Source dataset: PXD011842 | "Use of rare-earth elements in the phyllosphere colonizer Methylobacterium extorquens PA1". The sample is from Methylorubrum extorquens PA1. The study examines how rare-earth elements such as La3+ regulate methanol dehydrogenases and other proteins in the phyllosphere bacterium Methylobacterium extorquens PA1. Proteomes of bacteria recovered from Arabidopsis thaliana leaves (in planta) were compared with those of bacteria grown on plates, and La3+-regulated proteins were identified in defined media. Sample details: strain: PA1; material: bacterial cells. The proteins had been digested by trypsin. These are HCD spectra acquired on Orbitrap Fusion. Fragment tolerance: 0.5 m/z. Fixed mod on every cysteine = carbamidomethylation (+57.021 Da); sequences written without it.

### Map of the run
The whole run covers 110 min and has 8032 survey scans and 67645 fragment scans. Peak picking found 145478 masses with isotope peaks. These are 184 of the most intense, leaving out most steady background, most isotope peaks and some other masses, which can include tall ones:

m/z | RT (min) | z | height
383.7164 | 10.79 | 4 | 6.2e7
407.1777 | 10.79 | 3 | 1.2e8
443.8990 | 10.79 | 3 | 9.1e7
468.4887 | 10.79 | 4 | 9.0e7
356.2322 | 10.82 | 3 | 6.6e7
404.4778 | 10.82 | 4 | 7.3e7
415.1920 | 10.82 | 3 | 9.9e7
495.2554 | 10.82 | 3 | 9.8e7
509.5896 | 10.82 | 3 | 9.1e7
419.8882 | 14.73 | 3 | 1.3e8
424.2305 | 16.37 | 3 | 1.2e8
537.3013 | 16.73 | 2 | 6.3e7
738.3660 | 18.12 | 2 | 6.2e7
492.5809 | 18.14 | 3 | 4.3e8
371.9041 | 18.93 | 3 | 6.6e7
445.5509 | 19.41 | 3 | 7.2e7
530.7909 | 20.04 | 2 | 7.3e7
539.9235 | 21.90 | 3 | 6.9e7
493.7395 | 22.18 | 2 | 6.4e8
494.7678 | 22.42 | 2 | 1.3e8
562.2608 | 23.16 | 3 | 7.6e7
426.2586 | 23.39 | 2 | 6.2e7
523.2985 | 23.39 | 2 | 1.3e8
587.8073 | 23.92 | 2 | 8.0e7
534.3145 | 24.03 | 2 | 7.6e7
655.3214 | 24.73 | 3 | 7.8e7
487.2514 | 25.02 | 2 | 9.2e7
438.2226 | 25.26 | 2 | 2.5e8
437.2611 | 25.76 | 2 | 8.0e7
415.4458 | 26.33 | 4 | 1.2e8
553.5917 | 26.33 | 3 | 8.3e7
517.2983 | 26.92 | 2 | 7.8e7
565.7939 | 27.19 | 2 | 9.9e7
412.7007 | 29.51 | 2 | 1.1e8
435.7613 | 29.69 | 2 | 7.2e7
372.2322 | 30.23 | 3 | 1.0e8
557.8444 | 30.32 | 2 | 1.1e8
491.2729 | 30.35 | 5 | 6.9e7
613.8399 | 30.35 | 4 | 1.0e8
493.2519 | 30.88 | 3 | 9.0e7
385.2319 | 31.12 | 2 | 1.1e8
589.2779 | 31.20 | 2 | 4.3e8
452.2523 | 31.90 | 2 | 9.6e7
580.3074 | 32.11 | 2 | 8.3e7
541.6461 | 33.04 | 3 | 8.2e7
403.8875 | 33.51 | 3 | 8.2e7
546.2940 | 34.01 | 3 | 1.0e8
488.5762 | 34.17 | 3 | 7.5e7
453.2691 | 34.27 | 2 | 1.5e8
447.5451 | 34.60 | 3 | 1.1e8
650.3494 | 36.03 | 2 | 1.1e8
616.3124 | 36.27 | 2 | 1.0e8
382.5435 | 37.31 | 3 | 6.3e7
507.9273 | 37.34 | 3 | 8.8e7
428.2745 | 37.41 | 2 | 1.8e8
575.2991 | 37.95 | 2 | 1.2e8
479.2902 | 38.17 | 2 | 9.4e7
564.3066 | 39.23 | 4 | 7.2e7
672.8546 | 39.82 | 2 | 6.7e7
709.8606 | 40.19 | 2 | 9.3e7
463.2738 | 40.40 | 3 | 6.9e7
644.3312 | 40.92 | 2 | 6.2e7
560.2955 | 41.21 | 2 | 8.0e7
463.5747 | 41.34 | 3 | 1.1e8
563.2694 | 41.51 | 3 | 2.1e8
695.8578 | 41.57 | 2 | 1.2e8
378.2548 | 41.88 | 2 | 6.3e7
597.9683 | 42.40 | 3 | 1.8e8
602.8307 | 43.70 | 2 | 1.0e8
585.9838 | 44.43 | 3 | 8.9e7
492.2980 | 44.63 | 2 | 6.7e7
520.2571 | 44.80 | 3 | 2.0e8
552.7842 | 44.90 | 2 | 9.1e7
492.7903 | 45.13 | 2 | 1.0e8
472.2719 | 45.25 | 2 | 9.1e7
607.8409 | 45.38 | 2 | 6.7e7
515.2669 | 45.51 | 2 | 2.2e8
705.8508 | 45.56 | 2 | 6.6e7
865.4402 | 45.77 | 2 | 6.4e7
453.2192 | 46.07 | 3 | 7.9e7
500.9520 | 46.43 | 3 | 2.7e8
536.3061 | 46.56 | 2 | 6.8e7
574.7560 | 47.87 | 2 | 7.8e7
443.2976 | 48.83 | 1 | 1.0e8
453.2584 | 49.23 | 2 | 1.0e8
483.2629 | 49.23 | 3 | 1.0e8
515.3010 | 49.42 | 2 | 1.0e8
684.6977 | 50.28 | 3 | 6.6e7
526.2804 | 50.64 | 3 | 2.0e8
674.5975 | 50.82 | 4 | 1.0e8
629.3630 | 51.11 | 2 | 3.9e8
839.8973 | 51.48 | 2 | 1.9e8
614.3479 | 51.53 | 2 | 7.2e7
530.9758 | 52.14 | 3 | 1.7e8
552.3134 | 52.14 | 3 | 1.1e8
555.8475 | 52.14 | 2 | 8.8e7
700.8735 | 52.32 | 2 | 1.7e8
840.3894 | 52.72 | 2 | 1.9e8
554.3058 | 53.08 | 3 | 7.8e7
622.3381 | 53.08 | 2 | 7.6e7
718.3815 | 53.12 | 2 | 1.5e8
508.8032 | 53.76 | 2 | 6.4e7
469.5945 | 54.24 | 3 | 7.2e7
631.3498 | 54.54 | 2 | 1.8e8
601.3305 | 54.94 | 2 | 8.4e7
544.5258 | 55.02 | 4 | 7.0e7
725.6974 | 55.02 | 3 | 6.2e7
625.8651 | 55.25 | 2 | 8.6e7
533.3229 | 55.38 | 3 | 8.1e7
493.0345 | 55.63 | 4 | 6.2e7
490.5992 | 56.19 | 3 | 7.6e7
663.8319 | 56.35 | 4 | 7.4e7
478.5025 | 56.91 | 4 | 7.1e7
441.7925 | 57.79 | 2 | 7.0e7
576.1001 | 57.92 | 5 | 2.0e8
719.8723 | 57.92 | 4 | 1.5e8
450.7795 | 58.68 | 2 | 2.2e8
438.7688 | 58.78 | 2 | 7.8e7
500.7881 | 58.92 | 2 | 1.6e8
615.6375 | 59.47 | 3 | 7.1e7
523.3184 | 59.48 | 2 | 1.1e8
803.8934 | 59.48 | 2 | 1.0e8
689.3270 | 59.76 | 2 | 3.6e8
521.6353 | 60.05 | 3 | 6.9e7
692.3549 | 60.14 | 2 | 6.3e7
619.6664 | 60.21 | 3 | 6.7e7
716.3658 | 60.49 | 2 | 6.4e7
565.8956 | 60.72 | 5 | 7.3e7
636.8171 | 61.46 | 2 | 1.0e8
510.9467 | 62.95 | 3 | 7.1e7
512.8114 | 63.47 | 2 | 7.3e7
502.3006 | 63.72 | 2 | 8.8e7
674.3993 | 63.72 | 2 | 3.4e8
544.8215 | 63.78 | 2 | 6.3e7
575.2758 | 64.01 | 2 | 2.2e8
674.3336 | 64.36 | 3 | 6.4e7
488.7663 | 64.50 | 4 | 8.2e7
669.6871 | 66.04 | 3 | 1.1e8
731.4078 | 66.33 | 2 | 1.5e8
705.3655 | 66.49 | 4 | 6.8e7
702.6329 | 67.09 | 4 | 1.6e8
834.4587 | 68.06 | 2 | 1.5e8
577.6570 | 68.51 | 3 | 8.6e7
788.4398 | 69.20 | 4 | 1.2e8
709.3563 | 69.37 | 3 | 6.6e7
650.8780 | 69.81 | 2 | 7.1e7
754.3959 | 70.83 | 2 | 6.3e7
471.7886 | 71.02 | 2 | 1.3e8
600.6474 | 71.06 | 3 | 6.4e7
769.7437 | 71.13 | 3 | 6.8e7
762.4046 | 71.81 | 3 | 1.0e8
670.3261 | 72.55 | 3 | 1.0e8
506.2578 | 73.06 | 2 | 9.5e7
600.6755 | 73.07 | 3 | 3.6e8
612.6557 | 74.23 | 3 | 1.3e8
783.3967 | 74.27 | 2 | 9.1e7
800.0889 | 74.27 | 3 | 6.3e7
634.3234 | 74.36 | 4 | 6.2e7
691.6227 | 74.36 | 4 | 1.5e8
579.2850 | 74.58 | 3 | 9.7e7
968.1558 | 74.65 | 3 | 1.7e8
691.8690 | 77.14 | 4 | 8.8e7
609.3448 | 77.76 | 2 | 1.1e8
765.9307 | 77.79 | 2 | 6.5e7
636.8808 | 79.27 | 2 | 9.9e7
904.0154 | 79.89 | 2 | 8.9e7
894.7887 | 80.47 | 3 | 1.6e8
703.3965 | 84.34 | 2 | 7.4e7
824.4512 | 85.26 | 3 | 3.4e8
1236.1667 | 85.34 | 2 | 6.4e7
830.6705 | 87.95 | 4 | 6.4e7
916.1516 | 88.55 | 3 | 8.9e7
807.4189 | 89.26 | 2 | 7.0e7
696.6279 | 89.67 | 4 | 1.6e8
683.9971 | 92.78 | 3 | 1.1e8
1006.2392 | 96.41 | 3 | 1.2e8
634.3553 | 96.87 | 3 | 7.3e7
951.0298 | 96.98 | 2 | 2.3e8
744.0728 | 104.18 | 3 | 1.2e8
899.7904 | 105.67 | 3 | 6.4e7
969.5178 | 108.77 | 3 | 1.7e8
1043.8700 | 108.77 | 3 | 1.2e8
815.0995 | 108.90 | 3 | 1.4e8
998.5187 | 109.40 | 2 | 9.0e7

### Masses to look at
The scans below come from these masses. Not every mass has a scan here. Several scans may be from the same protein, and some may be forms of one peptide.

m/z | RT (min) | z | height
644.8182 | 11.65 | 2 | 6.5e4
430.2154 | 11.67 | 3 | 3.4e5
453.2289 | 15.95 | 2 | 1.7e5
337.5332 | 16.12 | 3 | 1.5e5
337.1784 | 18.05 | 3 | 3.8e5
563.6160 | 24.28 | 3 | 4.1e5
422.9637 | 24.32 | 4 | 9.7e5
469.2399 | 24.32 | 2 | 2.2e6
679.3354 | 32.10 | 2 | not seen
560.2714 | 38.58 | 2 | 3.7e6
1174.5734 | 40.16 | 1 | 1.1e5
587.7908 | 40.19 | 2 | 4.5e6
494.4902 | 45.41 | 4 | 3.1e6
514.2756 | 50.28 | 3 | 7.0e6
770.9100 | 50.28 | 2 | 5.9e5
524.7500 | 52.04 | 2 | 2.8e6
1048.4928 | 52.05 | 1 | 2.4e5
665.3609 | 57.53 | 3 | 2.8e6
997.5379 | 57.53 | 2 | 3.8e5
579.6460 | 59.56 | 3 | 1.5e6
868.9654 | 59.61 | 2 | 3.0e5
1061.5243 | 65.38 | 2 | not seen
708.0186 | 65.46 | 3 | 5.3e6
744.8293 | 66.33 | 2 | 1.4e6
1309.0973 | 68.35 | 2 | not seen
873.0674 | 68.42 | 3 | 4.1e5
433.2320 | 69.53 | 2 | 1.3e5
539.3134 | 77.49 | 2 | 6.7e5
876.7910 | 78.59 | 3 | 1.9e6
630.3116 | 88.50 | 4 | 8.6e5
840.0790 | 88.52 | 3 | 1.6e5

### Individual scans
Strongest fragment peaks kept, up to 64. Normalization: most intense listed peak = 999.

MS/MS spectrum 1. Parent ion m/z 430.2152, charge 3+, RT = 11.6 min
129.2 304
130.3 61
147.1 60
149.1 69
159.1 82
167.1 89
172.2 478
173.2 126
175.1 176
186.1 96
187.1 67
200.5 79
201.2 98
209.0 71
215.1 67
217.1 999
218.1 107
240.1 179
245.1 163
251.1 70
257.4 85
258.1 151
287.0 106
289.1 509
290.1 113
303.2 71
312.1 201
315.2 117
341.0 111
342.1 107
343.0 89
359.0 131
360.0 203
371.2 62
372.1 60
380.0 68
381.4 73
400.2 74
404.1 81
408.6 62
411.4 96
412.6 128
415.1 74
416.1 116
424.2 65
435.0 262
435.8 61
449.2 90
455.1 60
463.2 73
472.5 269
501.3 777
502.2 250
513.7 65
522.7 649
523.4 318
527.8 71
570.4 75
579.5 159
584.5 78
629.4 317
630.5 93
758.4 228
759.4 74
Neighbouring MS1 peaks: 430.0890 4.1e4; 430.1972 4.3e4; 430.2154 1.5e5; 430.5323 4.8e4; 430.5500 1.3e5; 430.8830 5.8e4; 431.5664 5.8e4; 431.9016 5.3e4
First choice: MITGQEKPDGGR
Posterior probability: 0.99
Source protein: Energy-dependent translational throttle protein EttA (ettA, A0A1S1P0Y7, Methylorubrum extorquens)
Identified fragments: y1 at 175.1; y2-NH3 at 215.1; a2 at 217.1; b2 at 245.1; y5++ at 251.1; y3 at 289.1; y6++ or y9+++ at 315.2; y4 at 404.1; y9++ at 472.5; y5 at 501.3; y5 isotope at 502.2; y10++ at 522.7; y11++ at 579.5; y6 at 629.4; y6 isotope at 630.5; y7 at 758.4; y7 isotope at 759.4

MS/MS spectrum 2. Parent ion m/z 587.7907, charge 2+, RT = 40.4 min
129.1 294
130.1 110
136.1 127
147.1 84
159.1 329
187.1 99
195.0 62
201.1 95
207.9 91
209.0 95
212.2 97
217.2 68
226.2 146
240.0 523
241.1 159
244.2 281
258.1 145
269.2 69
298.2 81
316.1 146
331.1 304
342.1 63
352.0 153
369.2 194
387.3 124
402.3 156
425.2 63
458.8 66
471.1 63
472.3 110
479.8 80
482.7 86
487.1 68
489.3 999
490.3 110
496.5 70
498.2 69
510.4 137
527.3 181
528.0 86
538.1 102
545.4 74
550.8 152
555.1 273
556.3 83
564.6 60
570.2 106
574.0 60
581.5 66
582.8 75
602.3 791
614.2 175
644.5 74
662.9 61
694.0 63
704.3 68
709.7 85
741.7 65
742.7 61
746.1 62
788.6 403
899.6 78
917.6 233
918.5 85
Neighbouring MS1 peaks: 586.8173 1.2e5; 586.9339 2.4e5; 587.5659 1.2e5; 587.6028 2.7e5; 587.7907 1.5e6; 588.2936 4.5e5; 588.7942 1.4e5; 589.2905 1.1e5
First choice: EQEWISASPK
Posterior probability: 0.99
Source protein: Energy-dependent translational throttle protein EttA (ettA, A0A1S1P0Y7, Methylorubrum extorquens)
Identified fragments: y1-H2O at 129.1; y1 at 147.1; imm W at 159.1; y2-H2O at 226.2; b2-H2O at 240.0; y2 at 244.2; b2 at 258.1; y3 at 331.1; b3-H2O at 369.2; b3 at 387.3; y4 at 402.3; y5-NH3 at 472.3; y5 at 489.3; y5 isotope at 490.3; a4 at 545.4; y6 at 602.3; y7 at 788.6; y8-H2O at 899.6; y8 at 917.6; y8 isotope at 918.5

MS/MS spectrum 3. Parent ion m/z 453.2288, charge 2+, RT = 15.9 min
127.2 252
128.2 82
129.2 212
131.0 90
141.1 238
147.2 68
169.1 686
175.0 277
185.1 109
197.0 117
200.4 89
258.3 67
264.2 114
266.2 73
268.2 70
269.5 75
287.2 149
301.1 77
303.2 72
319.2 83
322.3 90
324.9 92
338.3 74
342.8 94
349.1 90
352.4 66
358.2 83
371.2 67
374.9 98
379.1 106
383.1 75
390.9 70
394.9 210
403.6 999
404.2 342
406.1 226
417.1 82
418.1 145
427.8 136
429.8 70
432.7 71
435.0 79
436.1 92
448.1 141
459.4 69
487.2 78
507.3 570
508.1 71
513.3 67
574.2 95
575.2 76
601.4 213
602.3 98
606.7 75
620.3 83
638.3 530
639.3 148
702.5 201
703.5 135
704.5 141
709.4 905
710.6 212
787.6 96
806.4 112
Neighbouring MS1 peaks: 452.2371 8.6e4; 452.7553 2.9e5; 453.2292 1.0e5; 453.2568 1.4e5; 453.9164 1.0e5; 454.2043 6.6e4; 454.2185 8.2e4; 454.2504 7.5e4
First choice: VPAMTSSGR
Posterior probability: 0.99
Source protein: DnaJ domain-containing protein (KEC54_24030, A0A2N9AKA5, Methylorubrum extorquens)
Identified fragments: a2 at 169.1; y1 at 175.0; b2 at 197.0; b3 at 268.2; y3-H2O at 301.1; y3 at 319.2; a4 at 371.2; y8++ at 403.6; y4 at 406.1; y5 at 507.3; y5 isotope at 508.1; y6-H2O at 620.3; y6 at 638.3; y6 isotope at 639.3; y7 at 709.4; y7 isotope at 710.6; y8 at 806.4

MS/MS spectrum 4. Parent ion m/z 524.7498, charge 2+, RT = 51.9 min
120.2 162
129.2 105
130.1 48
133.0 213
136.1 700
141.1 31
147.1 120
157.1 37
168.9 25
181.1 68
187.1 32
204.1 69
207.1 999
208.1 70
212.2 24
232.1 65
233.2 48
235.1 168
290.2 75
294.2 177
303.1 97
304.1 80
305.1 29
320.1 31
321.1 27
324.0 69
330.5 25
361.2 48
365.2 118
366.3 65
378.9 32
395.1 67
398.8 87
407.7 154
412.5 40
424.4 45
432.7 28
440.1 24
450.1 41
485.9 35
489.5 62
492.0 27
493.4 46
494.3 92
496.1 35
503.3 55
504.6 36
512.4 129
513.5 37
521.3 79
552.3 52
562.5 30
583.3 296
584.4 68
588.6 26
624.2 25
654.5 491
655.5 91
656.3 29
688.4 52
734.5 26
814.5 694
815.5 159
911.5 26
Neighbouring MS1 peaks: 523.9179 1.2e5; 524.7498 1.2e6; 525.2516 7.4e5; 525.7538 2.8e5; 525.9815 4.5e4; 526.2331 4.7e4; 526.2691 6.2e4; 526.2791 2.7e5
First choice: AYCAAFAFK
Posterior probability: 0.99
Source protein: Energy-dependent translational throttle protein EttA (ettA, A0A1S1P0Y7, Methylorubrum extorquens)
Identified fragments: imm F at 120.2; y1-H2O at 129.2; imm Y at 136.1; y1 at 147.1; a2 at 207.1; b2 at 235.1; y2 at 294.2; y3 at 365.2; b3 at 395.1; y7++ at 407.7; y4-H2O at 494.3; y4 at 512.4; y4 isotope at 513.5; y5 at 583.3; y5 isotope at 584.4; y6 at 654.5; y6 isotope at 655.5; y7 at 814.5; y7 isotope at 815.5

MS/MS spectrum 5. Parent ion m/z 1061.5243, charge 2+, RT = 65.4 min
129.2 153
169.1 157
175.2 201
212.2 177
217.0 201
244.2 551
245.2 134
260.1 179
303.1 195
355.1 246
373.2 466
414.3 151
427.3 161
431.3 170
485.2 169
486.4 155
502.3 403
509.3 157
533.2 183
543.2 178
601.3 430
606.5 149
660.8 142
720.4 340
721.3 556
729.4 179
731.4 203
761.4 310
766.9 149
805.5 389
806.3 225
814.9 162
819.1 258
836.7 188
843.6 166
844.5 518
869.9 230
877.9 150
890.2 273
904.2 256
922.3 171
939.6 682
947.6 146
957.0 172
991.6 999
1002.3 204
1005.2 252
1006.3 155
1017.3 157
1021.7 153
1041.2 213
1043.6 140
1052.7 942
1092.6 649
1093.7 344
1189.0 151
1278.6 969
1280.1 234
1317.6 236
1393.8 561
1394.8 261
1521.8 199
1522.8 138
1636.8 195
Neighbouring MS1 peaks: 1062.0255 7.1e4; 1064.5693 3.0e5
First choice: IMAGIDKDWTGEGFVAQGAR
Posterior probability: 0.99
Source protein: Energy-dependent translational throttle protein EttA (ettA, A0A1S1P0Y7, Methylorubrum extorquens)
Identified fragments: y1 at 175.2; a2 at 217.0; b2 at 245.2; y3 at 303.1; b4 at 373.2; y4-NH3 at 414.3; y4 at 431.3; y5-NH3 at 485.2; y5 at 502.3; b6 or y6 at 601.3; b7 at 729.4; y7-NH3 at 731.4; y14++ or b14++ at 761.4; y8 at 805.5; y8 isotope at 806.3; y15++ at 819.1; b8 at 844.5; y17++ at 904.2; y18++ at 939.6; y10 at 991.6; y19++ at 1005.2; precursor-H2O++ at 1052.7; y11 at 1092.6; y11 isotope at 1093.7; y12 at 1278.6; b12 at 1317.6; y13 at 1393.8; y13 isotope at 1394.8; y14 at 1521.8; y14 isotope at 1522.8; y15 at 1636.8

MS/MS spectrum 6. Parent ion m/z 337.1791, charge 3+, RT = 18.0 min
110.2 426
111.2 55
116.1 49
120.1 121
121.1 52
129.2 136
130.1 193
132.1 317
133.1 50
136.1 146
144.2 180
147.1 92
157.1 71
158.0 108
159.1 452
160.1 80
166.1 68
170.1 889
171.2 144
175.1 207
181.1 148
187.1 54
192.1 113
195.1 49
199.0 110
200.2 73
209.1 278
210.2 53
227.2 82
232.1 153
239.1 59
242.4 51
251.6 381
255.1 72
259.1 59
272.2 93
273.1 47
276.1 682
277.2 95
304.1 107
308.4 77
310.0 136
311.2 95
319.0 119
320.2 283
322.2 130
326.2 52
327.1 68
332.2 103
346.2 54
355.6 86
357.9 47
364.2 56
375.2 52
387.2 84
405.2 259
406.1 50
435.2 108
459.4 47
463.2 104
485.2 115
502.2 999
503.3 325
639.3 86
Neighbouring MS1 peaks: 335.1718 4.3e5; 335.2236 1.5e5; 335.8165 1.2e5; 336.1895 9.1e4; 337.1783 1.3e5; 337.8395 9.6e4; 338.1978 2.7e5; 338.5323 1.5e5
First choice: WIAHPETR
Posterior probability: 0.99
Source protein: Glucan biosynthesis protein D (KEC54_20705, A0AAX3WBR0, Methylorubrum extorquens)
Identified fragments: imm H at 110.2; y1-H2O at 157.1; y1-NH3 at 158.0; imm W at 159.1; y1 at 175.1; y4++ at 251.6; y2-NH3 at 259.1; a2 at 272.2; y2 at 276.1; y5++ at 320.2; y6++ at 355.6; y3-H2O at 387.2; y3 at 405.2; y3 isotope at 406.1; y4 at 502.2; y4 isotope at 503.3; y5 at 639.3

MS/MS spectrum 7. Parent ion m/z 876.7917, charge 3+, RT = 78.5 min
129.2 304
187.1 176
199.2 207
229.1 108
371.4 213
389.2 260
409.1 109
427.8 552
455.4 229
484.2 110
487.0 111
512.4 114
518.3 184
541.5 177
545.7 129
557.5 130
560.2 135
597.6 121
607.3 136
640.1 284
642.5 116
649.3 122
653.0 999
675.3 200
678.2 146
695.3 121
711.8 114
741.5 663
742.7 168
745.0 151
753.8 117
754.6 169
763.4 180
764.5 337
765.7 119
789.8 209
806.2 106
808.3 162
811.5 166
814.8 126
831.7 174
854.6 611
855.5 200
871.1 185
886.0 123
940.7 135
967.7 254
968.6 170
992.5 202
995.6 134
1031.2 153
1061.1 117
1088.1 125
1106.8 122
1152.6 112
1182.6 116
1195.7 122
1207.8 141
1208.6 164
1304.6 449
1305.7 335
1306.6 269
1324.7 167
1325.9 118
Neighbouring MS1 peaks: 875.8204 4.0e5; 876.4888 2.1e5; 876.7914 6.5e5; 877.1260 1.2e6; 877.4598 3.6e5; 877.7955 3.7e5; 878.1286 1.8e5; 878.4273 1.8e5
First choice: TLKGGANVLLLDEPTNDLDMETLR
Posterior probability: 0.99
Source protein: Energy-dependent translational throttle protein EttA (ettA, A0A1S1P0Y7, Methylorubrum extorquens)
Identified fragments: a2 at 187.1; b5++ at 229.1; b8++ or y3-H2O at 371.4; y3 at 389.2; b9++ at 427.8; y4 at 518.3; b7 at 642.5; y5 at 649.3; y11++ at 653.0; b14++ at 711.8; b8 at 741.5; y6 at 764.5; y14++ at 831.7; b9 at 854.6; b9 isotope at 855.5; precursor-H2O+++ at 871.1; b10 at 967.7; b10 isotope at 968.6; y8 at 992.5; b12 at 1195.7; y22++ or y10 at 1207.8; y11 at 1304.6; y11 isotope at 1305.7; b13 at 1324.7; b13 isotope at 1325.9

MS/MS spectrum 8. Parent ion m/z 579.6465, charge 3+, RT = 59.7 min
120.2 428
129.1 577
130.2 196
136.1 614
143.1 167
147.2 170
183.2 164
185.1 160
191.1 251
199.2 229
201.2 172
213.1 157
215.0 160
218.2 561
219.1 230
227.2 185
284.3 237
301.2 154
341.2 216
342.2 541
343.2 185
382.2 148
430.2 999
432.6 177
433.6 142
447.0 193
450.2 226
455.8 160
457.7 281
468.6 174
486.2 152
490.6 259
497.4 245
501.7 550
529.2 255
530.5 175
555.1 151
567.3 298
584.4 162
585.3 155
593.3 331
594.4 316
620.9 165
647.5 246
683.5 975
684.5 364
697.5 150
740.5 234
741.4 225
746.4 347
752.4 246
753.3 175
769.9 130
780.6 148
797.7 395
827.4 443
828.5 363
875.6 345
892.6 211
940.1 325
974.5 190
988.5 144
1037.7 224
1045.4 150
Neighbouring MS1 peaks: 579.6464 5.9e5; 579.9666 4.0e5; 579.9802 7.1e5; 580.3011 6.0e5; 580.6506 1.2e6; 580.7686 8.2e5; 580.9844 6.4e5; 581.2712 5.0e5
First choice: KVLENVNLSFYPDAK
Posterior probability: 0.99
Source protein: Energy-dependent translational throttle protein EttA (ettA, A0A1S1P0Y7, Methylorubrum extorquens)
Identified fragments: imm F at 120.2; y1-H2O at 129.1; imm Y at 136.1; y1 at 147.2; y2-NH3 at 201.2; y2 at 218.2; b3 at 341.2; b6++ at 342.2; y4 at 430.2; b8-H2O++ at 447.0; b8++ at 455.8; b5 at 584.4; y5 at 593.3; b6 at 683.5; b6 isotope at 684.5; y6 at 740.5; y7 at 827.4

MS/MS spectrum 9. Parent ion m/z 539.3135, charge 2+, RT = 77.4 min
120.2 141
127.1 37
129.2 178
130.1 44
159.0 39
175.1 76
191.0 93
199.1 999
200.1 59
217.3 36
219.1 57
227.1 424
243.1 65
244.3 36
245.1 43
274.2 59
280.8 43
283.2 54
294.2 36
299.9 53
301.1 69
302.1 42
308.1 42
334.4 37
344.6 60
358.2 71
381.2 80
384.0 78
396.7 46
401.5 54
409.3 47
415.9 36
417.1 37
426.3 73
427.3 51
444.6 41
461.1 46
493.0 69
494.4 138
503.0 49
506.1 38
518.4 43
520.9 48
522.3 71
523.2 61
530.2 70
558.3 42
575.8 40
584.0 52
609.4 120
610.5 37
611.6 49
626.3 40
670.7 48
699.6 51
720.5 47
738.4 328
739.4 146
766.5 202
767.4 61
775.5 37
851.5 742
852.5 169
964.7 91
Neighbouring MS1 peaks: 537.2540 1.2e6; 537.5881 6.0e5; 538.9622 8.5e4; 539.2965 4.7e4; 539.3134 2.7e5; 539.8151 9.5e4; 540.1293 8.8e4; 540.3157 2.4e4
First choice: LLIEDLSFK
Posterior probability: 0.99
Source protein: Energy-dependent translational throttle protein EttA (ettA, A0A1S1P0Y7, Methylorubrum extorquens)
Identified fragments: imm F at 120.2; y1-H2O at 129.2; a2 at 199.1; b2 at 227.1; y2 at 294.2; y3 at 381.2; y4 at 494.4; y5 at 609.4; y5 isotope at 610.5; y6 at 738.4; y6 isotope at 739.4; b7-H2O at 766.5; b7-H2O isotope at 767.4; y7 at 851.5; y7 isotope at 852.5; y8 at 964.7

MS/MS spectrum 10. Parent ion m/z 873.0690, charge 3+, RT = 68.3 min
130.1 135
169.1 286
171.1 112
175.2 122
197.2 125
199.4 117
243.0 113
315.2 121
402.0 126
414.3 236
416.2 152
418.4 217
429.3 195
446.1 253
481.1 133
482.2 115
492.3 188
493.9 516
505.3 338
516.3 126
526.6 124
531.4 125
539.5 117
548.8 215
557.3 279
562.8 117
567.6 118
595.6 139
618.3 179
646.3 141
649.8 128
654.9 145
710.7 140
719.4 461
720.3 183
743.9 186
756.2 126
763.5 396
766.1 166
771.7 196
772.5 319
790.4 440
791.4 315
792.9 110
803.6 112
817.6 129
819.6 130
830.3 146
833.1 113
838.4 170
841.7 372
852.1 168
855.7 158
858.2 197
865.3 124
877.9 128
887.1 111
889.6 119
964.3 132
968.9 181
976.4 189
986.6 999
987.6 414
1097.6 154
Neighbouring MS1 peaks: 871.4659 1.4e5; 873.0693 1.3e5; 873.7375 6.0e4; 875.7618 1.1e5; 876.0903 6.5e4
First choice: VDQAMEALGCPSDEQPVATLSGGER
Posterior probability: 0.99
Source protein: Energy-dependent translational throttle protein EttA (ettA, A0A1S1P0Y7, Methylorubrum extorquens)
Identified fragments: y1 at 175.2; b2-H2O at 197.2; a3 at 315.2; b4 at 414.3; y4 at 418.4; y10++ at 493.9; y5 at 505.3; y6 at 618.3; a6 at 646.3; y7 at 719.4; y7 isotope at 720.3; y8 at 790.4; y16++ at 852.1; y9 at 889.6; y10 at 986.6; y10 isotope at 987.6; y11-NH3 at 1097.6

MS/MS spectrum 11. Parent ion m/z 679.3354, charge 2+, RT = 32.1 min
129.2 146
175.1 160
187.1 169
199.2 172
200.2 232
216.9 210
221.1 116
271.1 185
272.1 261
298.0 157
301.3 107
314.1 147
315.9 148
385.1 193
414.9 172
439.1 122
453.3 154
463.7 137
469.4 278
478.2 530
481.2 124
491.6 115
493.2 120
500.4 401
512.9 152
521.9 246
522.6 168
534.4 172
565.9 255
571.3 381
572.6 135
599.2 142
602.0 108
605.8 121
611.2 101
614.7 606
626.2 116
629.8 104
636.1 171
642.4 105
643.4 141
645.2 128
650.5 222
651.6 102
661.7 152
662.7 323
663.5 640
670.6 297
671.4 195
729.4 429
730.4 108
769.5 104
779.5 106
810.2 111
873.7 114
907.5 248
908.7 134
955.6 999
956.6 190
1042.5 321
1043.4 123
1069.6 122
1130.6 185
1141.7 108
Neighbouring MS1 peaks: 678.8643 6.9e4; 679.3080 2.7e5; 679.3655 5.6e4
First choice: ESVSPESAAPVER
Posterior probability: 0.99
Source protein: PilZ domain-containing protein (KEC54_03700, A0AAX3WGK4, Methylorubrum extorquens)
Identified fragments: y1 at 175.1; b2-H2O at 199.2; y9++ at 478.2; y4 or b5 at 500.4; y10++ at 521.9; y5 at 571.3; y12++ at 614.7; y6 at 642.4; precursor-H2O++ at 670.6; y7 at 729.4; y7 isotope at 730.4; b8-H2O at 769.5; y9 at 955.6; y9 isotope at 956.6; y10 at 1042.5; y10 isotope at 1043.4; y11 at 1141.7

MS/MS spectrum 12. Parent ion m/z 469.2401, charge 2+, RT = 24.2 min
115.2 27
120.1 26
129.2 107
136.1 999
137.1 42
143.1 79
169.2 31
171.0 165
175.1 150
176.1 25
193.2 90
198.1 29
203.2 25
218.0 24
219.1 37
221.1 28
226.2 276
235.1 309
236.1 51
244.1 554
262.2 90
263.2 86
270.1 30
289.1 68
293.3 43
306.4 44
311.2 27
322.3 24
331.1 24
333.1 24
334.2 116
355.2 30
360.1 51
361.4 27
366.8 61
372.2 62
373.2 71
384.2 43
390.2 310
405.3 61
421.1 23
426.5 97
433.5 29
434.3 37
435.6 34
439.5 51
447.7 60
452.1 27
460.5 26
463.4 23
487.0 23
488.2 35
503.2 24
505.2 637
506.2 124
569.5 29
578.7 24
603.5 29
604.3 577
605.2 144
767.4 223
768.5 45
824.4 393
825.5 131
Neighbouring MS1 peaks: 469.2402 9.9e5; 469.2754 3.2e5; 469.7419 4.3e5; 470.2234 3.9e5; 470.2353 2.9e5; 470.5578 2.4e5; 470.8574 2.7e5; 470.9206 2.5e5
First choice: LGYVDQSR
Posterior probability: 0.99
Source protein: Energy-dependent translational throttle protein EttA (ettA, A0A1S1P0Y7, Methylorubrum extorquens)
Identified fragments: imm Y at 136.1; a2 at 143.1; b2 at 171.0; y1 at 175.1; y2-H2O or y4-H2O++ at 244.1; y2 at 262.2; b3 at 334.2; y3-H2O at 372.2; y3-NH3 at 373.2; y6++ at 384.2; y3 at 390.2; y4-NH3 at 488.2; y4 at 505.2; y4 isotope at 506.2; y5 at 604.3; y5 isotope at 605.2; y6 at 767.4; y6 isotope at 768.5; y7 at 824.4; y7 isotope at 825.5

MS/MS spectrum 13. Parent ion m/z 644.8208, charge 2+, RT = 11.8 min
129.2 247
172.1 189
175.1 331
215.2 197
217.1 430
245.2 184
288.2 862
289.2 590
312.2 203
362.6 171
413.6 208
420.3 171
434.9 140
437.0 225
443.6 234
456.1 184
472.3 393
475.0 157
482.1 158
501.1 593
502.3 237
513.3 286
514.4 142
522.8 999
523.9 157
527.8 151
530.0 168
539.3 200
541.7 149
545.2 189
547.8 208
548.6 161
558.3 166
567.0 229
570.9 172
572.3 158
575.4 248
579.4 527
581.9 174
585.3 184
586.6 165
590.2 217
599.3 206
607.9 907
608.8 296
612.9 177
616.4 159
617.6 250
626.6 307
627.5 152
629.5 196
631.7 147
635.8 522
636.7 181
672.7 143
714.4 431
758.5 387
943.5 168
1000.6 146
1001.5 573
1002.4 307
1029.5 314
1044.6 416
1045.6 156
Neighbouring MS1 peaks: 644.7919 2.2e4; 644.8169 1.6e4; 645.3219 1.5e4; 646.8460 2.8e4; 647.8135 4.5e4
Same neutral mass as scan 1, in a different charge state and at about the same time. Shared peaks include that scan's y1, y3, y5, y6, y7, y9++, y10++ and y11++.
First choice: MITGQEKPDGGR
Posterior probability: 0.99
Source protein: Energy-dependent translational throttle protein EttA (ettA, A0A1S1P0Y7, Methylorubrum extorquens)
Identified fragments: y1 at 175.1; y2-NH3 at 215.2; a2 at 217.1; b2 at 245.2; y3 at 289.2; y9++ at 472.3; y5 at 501.1; y5 isotope at 502.3; b5-H2O at 513.3; y10++ at 522.8; y11++ at 579.4; y6 at 629.5; precursor-H2O++ at 635.8; y7 at 758.5; y9 at 943.5; b9 at 1000.6; y10 at 1044.6; y10 isotope at 1045.6

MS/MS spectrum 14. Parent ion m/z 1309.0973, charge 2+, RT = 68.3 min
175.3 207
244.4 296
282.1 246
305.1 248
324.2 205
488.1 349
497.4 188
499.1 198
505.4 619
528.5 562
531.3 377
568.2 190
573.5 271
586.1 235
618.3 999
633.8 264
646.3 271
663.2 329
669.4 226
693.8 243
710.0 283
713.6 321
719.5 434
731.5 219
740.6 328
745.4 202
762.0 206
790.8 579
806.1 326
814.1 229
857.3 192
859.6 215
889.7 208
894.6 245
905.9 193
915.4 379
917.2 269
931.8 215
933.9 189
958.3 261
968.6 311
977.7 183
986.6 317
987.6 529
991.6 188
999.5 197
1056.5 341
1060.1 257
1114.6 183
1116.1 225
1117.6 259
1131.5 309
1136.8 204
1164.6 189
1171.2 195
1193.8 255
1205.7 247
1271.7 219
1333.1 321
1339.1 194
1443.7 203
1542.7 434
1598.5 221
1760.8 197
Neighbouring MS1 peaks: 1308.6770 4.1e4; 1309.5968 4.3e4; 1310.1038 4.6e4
The same neutral mass as scan 10, in a different charge state and at about the same time. Shared peaks include that scan's y1, y5, y6, y7, y9 and y10.
First choice: VDQAMEALGCPSDEQPVATLSGGER
Posterior probability: 0.90
Source protein: Energy-dependent translational throttle protein EttA (ettA, A0A1S1P0Y7, Methylorubrum extorquens)
Identified fragments: y1 at 175.3; y5 at 505.4; y6 at 618.3; a6 at 646.3; y7 at 719.5; b7 at 745.4; y9 at 889.7; b9 at 915.4; y10-H2O at 968.6; y10 at 986.6; y11 at 1114.6; y15 at 1542.7

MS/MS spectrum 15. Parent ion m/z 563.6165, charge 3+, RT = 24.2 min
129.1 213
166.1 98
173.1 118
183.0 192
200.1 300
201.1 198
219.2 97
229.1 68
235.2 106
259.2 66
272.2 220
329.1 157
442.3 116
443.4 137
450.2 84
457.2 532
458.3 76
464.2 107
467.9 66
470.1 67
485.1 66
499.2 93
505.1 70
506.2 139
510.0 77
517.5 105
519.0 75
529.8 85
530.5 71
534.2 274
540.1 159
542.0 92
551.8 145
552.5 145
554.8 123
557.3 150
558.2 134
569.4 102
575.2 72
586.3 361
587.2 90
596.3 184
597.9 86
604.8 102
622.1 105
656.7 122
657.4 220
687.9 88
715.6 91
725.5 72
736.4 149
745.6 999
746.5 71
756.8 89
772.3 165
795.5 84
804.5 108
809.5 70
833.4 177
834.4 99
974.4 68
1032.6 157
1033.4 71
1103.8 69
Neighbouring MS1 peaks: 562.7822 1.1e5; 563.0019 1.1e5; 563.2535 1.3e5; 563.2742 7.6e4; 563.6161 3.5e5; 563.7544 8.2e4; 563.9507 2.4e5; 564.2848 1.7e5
First choice: AQFDRGEIDAEGKPR
Posterior probability: 0.99
Source protein: DnaJ domain-containing protein (KEC54_24030, A0A2N9AKA5, Methylorubrum extorquens)
Identified fragments: b2 at 200.1; y4++ at 229.1; y2 at 272.2; y8++ at 443.4; b8-H2O++ at 450.2; y4 at 457.2; y4 isotope at 458.3; y14+++ at 540.1; b10++ at 552.5; y5 at 586.3; y5 isotope at 587.2; y6 at 657.4; y13-H2O++ at 736.4; y13++ at 745.6; y7 at 772.3; b7 at 804.5; y14++ at 809.5; b9 at 1032.6; b9 isotope at 1033.4

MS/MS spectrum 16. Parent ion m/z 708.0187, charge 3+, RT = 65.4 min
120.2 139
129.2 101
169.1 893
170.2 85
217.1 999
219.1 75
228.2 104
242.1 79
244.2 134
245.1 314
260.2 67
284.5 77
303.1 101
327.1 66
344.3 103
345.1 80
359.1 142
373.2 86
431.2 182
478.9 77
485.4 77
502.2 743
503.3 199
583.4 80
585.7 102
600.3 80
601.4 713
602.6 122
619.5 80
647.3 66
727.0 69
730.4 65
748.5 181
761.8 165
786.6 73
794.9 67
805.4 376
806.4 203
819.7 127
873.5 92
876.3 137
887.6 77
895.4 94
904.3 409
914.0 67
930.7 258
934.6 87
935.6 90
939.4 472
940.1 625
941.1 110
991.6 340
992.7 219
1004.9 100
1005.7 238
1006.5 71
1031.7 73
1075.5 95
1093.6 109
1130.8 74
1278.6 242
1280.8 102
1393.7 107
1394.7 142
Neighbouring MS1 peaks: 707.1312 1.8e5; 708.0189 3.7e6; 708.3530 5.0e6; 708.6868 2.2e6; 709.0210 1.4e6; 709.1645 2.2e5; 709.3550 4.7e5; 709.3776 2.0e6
Same neutral mass as scan 5, in a different charge state and at about the same time. Shared peaks include scan 5's y4, y5, y8, y10, y12, y13, y17++ and y19++.
First choice: IMAGIDKDWTGEGFVAQGAR
Posterior probability: 0.99
Source protein: Energy-dependent translational throttle protein EttA (ettA, A0A1S1P0Y7, Methylorubrum extorquens)
Identified fragments: imm F at 120.2; a2 at 217.1; y2-H2O or b2-NH3 at 228.2; b2 at 245.1; y3 at 303.1; b4 at 373.2; y4 at 431.2; y5 at 502.2; y5 isotope at 503.3; b11-H2O++ at 585.7; y6 at 601.4; y7-H2O at 730.4; y7 at 748.5; y14++ or b14++ at 761.8; y8 at 805.4; y8 isotope at 806.4; y17++ at 904.3; y9 at 934.6; y18++ or b18++ at 939.4; y10 at 991.6; y10 isotope at 992.7; y19++ at 1004.9; y11-NH3 at 1075.5; y12 at 1278.6; y13 at 1393.7

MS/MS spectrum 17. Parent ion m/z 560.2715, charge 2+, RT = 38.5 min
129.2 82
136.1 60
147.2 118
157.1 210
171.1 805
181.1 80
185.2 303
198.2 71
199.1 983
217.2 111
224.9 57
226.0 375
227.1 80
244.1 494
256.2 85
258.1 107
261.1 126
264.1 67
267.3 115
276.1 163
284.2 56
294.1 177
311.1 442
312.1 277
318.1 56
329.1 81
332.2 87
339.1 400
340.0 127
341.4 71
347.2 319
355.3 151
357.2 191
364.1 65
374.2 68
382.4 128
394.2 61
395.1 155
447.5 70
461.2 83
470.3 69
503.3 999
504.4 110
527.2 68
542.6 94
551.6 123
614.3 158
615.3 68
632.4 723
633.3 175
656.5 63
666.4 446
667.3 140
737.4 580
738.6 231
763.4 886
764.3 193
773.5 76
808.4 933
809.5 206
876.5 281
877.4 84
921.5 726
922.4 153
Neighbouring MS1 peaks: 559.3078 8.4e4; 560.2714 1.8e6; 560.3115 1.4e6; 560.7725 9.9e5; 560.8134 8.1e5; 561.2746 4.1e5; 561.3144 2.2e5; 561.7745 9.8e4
First choice: ENIMEGVAEK
Posterior probability: 0.99
Source protein: Energy-dependent translational throttle protein EttA (ettA, A0A1S1P0Y7, Methylorubrum extorquens)
Identified fragments: y1-H2O at 129.2; y1 at 147.2; b2-H2O at 226.0; b2 at 244.1; y2-H2O at 258.1; y2 at 276.1; b3-H2O at 339.1; y3 at 347.2; b3 at 357.2; y7++ at 382.4; b4-H2O at 470.3; y5 at 503.3; y5 isotope at 504.4; precursor-H2O++ at 551.6; y6-H2O at 614.3; y6 at 632.4; y6 isotope at 633.3; y7 at 763.4; y7 isotope at 764.3; b7 at 773.5; y8 at 876.5; y8 isotope at 877.4

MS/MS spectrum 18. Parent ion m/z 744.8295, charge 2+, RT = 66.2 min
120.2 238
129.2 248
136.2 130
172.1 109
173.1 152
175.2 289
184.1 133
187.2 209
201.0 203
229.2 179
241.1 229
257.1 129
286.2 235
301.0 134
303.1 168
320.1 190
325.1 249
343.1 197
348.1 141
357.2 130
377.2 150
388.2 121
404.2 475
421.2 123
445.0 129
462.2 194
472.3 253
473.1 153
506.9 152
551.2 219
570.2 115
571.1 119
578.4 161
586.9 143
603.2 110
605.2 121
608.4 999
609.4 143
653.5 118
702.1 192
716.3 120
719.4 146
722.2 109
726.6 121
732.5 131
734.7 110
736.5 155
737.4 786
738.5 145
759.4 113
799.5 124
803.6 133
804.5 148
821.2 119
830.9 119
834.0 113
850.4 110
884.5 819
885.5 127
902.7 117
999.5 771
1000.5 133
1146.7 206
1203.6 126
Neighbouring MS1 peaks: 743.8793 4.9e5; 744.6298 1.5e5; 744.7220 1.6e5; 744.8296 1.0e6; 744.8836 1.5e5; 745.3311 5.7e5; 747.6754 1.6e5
First choice: GGGGGGFDFEGFTQR
Posterior probability: 0.99
Source protein: DnaJ domain-containing protein (KEC54_24030, A0A2N9AKA5, Methylorubrum extorquens)
Identified fragments: imm F at 120.2; b3 at 172.1; y1 at 175.2; b4 at 229.2; b5 at 286.2; y2 at 303.1; b6-H2O at 325.1; b6 at 343.1; y3 at 404.2; b7-H2O at 472.3; y4 at 551.2; b8 at 605.2; y5 at 608.4; y5 isotope at 609.4; y6-H2O at 719.4; y6 at 737.4; y6 isotope at 738.5; y7 at 884.5; y7 isotope at 885.5; y8 at 999.5; y8 isotope at 1000.5; y9 at 1146.7; y10 at 1203.6

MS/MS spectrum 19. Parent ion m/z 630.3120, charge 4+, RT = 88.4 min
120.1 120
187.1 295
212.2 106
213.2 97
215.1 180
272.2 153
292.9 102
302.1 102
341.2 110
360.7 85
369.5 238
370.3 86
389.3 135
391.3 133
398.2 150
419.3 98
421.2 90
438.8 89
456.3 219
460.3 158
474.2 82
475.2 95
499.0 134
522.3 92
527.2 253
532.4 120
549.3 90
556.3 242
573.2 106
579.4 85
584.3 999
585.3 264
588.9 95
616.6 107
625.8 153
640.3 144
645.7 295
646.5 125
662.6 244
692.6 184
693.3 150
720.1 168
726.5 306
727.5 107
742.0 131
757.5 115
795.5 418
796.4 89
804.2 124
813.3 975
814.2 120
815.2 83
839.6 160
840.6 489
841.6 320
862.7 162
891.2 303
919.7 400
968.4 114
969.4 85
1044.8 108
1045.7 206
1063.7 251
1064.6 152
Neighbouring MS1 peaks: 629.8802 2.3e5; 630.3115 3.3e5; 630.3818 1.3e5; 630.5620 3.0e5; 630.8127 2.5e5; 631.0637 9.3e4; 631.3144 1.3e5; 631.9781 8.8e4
First choice: RGGAGGAGPGGVGEDFISHIFGEAFR
Posterior probability: 0.99
Source protein: DnaJ domain-containing protein (KEC54_24030, A0A2N9AKA5, Methylorubrum extorquens)
Identified fragments: imm F at 120.1; b8++ at 292.9; b9++ at 341.2; b6 at 456.3; y4 at 522.3; b7 at 527.2; y5 at 579.4; b8 at 584.3; b8 isotope at 585.3; y6 at 726.5; y6 isotope at 727.5; b11 at 795.5; b11 isotope at 796.4; y14++ at 813.3; y7 at 839.6; b19++ at 840.6; y15++ at 862.7; y16++ at 891.2; y17++ at 919.7; y18++ at 968.4; y9 or b23++ at 1063.7

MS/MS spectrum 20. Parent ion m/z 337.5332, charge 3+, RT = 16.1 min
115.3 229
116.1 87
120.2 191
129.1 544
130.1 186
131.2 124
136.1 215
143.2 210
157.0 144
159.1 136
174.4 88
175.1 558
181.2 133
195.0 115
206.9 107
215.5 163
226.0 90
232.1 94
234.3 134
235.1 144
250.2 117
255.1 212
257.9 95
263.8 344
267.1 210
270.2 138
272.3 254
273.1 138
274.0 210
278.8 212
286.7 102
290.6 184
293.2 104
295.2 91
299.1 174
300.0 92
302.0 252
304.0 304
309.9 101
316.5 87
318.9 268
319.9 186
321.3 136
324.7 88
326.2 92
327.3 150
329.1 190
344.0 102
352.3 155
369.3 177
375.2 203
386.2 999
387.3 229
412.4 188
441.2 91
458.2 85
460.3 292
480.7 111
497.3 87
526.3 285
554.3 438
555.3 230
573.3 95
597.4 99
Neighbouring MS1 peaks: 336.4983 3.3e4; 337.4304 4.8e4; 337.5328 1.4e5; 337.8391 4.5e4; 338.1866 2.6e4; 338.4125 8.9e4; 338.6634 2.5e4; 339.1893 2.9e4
First choice: LRGLGGAGGPR
Posterior probability: 0.99
Source protein: DnaJ domain-containing protein (KEC54_24030, A0A2N9AKA5, Methylorubrum extorquens)
Identified fragments: y1-H2O at 157.0; y1 at 175.1; y2-NH3 at 255.1; b2 at 270.2; b7-H2O++ at 304.0; y3 at 329.1; y4 at 386.2; y4 isotope at 387.3; b5 at 497.3; b6 at 554.3

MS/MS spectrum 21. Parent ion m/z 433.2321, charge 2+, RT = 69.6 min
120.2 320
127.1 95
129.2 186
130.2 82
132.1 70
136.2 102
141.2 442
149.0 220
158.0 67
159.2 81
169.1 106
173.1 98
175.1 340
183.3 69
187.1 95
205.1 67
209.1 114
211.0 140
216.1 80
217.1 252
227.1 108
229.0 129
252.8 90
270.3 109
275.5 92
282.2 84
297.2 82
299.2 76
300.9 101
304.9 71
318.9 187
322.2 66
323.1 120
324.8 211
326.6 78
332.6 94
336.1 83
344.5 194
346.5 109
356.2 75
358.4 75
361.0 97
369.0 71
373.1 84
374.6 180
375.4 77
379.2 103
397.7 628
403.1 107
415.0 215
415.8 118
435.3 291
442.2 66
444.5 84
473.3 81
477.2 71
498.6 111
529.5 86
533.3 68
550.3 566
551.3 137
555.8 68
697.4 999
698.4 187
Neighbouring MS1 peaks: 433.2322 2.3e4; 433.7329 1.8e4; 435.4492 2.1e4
First choice: APFDLFR
Posterior probability: 0.99
Source protein: protein-glutamate O-methyltransferase (cheR, A0A2N9AUP4, Methylorubrum extorquens)
Identified fragments: imm F at 120.2; a2 at 141.2; y1-NH3 at 158.0; b2 at 169.1; y1 at 175.1; y2 at 322.2; y6++ at 397.7; y3 at 435.3; y4-NH3 at 533.3; y4 at 550.3; y4 isotope at 551.3; y5 at 697.4; y5 isotope at 698.4

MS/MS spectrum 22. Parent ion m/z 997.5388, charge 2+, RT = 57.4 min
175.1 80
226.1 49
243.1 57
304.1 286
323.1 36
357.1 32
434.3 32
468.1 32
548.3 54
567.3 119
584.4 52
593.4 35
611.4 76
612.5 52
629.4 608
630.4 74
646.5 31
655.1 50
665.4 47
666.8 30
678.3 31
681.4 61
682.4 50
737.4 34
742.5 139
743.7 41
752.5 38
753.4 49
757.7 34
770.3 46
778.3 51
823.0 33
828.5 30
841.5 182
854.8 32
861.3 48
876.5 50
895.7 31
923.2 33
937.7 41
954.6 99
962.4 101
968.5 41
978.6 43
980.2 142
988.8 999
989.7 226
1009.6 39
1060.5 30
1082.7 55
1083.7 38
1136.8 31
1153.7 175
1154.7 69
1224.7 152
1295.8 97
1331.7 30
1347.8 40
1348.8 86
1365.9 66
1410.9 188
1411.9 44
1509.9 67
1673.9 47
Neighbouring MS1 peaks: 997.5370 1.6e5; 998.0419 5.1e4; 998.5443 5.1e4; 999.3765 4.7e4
First choice: QNNKVDAAAQIVIPIDER
Posterior probability: 0.99
Source protein: Energy-dependent translational throttle protein EttA (ettA, A0A1S1P0Y7, Methylorubrum extorquens)
Identified fragments: y1 at 175.1; b2-NH3 at 226.1; b2 at 243.1; y2 at 304.1; b5-NH3 at 567.3; b5 at 584.4; y5-H2O at 611.4; y5 at 629.4; y5 isotope at 630.4; b6-H2O at 681.4; y6 at 742.5; y6 isotope at 743.7; b7-H2O at 752.5; b7-NH3 at 753.4; b7 at 770.3; b8 or y7 at 841.5; y16++ at 876.5; y8-NH3 at 937.7; y8 at 954.6; precursor-H2O++ at 988.8; y9 at 1082.7; y9 isotope at 1083.7; y10 at 1153.7; y10 isotope at 1154.7; y11 at 1224.7; y12 at 1295.8; b13-H2O at 1347.8; b13-NH3 at 1348.8; b13 at 1365.9; y13 at 1410.9; y13 isotope at 1411.9; y14 at 1509.9; b16-NH3 at 1673.9

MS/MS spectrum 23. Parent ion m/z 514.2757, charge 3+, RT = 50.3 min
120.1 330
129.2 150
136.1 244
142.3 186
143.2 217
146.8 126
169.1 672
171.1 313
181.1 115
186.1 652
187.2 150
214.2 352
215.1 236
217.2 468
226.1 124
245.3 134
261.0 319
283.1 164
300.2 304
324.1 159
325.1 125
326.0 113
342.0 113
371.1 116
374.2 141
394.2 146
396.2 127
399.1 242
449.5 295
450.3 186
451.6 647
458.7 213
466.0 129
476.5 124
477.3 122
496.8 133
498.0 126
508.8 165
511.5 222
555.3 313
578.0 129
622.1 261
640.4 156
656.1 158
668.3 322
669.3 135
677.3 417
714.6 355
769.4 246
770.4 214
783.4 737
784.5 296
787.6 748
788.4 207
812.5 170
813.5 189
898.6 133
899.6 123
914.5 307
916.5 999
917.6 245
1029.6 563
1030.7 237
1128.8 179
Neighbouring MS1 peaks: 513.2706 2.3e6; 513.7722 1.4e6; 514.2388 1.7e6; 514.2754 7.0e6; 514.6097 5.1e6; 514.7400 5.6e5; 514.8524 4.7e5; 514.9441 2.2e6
First choice: LGQNVIEFEHLNK
Posterior probability: 0.99
Source protein: Energy-dependent translational throttle protein EttA (ettA, A0A1S1P0Y7, Methylorubrum extorquens)
Identified fragments: imm F at 120.1; a2 at 143.2; b2 at 171.1; y2 at 261.0; y3 at 374.2; y6++ at 394.2; b8++ at 451.6; y7++ at 458.7; y4 at 511.5; y10++ at 622.1; y5 at 640.4; y12++ at 714.6; y6-H2O at 769.4; y6 at 787.6; y6 isotope at 788.4; y7 at 916.5; y7 isotope at 917.6; y8 at 1029.6

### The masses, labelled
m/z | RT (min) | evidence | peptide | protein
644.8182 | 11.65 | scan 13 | MITGQEKPDGGR | ettA
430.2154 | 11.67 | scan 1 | MITGQEKPDGGR | ettA
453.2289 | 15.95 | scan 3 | VPAMTSSGR | DnaJ domain-containing protein (A0A2N9AKA5)
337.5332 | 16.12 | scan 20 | LRGLGGAGGPR | DnaJ domain-containing protein (A0A2N9AKA5)
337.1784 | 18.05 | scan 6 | WIAHPETR | Glucan biosynthesis protein D (A0AAX3WBR0)
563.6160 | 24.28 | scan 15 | AQFDRGEIDAEGKPR | DnaJ domain-containing protein (A0A2N9AKA5)
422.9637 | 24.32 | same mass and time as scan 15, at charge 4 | AQFDRGEIDAEGKPR | DnaJ domain-containing protein (A0A2N9AKA5)
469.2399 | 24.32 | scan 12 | LGYVDQSR | ettA
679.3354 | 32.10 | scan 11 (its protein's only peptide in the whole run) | ESVSPESAAPVER | PilZ domain-containing protein (A0AAX3WGK4) (rests on one peptide)
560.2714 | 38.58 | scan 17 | ENIMEGVAEK | ettA
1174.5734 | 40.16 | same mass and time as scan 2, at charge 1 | EQEWISASPK | ettA
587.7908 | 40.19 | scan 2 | EQEWISASPK | ettA
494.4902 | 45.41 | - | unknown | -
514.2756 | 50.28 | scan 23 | LGQNVIEFEHLNK | ettA
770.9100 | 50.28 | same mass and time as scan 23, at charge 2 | LGQNVIEFEHLNK | ettA
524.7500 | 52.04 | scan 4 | AYCAAFAFK | ettA
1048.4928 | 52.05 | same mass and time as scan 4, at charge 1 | AYCAAFAFK | ettA
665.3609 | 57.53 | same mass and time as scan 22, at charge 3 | QNNKVDAAAQIVIPIDER | ettA
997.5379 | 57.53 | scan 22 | QNNKVDAAAQIVIPIDER | ettA
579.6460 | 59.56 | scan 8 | KVLENVNLSFYPDAK | ettA
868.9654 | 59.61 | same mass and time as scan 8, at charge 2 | KVLENVNLSFYPDAK | ettA
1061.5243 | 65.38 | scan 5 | IMAGIDKDWTGEGFVAQGAR | ettA
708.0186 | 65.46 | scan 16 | IMAGIDKDWTGEGFVAQGAR | ettA
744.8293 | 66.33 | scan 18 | GGGGGGFDFEGFTQR | DnaJ domain-containing protein (A0A2N9AKA5)
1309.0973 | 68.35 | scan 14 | VDQAMEALGCPSDEQPVATLSGGER | ettA
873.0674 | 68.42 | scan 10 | VDQAMEALGCPSDEQPVATLSGGER | ettA
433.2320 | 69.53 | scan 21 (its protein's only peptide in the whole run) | APFDLFR | cheR (rests on one peptide)
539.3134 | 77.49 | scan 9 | LLIEDLSFK | ettA
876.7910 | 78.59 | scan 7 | TLKGGANVLLLDEPTNDLDMETLR | ettA
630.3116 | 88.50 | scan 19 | RGGAGGAGPGGVGEDFISHIFGEAFR | DnaJ domain-containing protein (A0A2N9AKA5)
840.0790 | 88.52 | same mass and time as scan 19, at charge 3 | RGGAGGAGPGGVGEDFISHIFGEAFR | DnaJ domain-containing protein (A0A2N9AKA5)

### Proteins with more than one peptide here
- Scans 1, 2, 4, 5, 7, 8, 9, 10, 12, 13, 14, 16, 17, 22 and 23: 12 peptides of Energy-dependent translational throttle protein EttA (ettA, A0A1S1P0Y7, Methylorubrum extorquens). These scans cover residues 21-35, 52-71, 89-98, 139-163, 267-276, 296-326, 332-340, 363-374, 383-390, 421-429 and 453-476 of its 550 residues.
- Scans 3, 15, 18, 19 and 20: 5 peptides of DnaJ domain-containing protein (KEC54_24030, A0A2N9AKA5, Methylorubrum extorquens). These scans cover residues 61-75, 90-130, 191-201 and 256-264 of its 314 residues.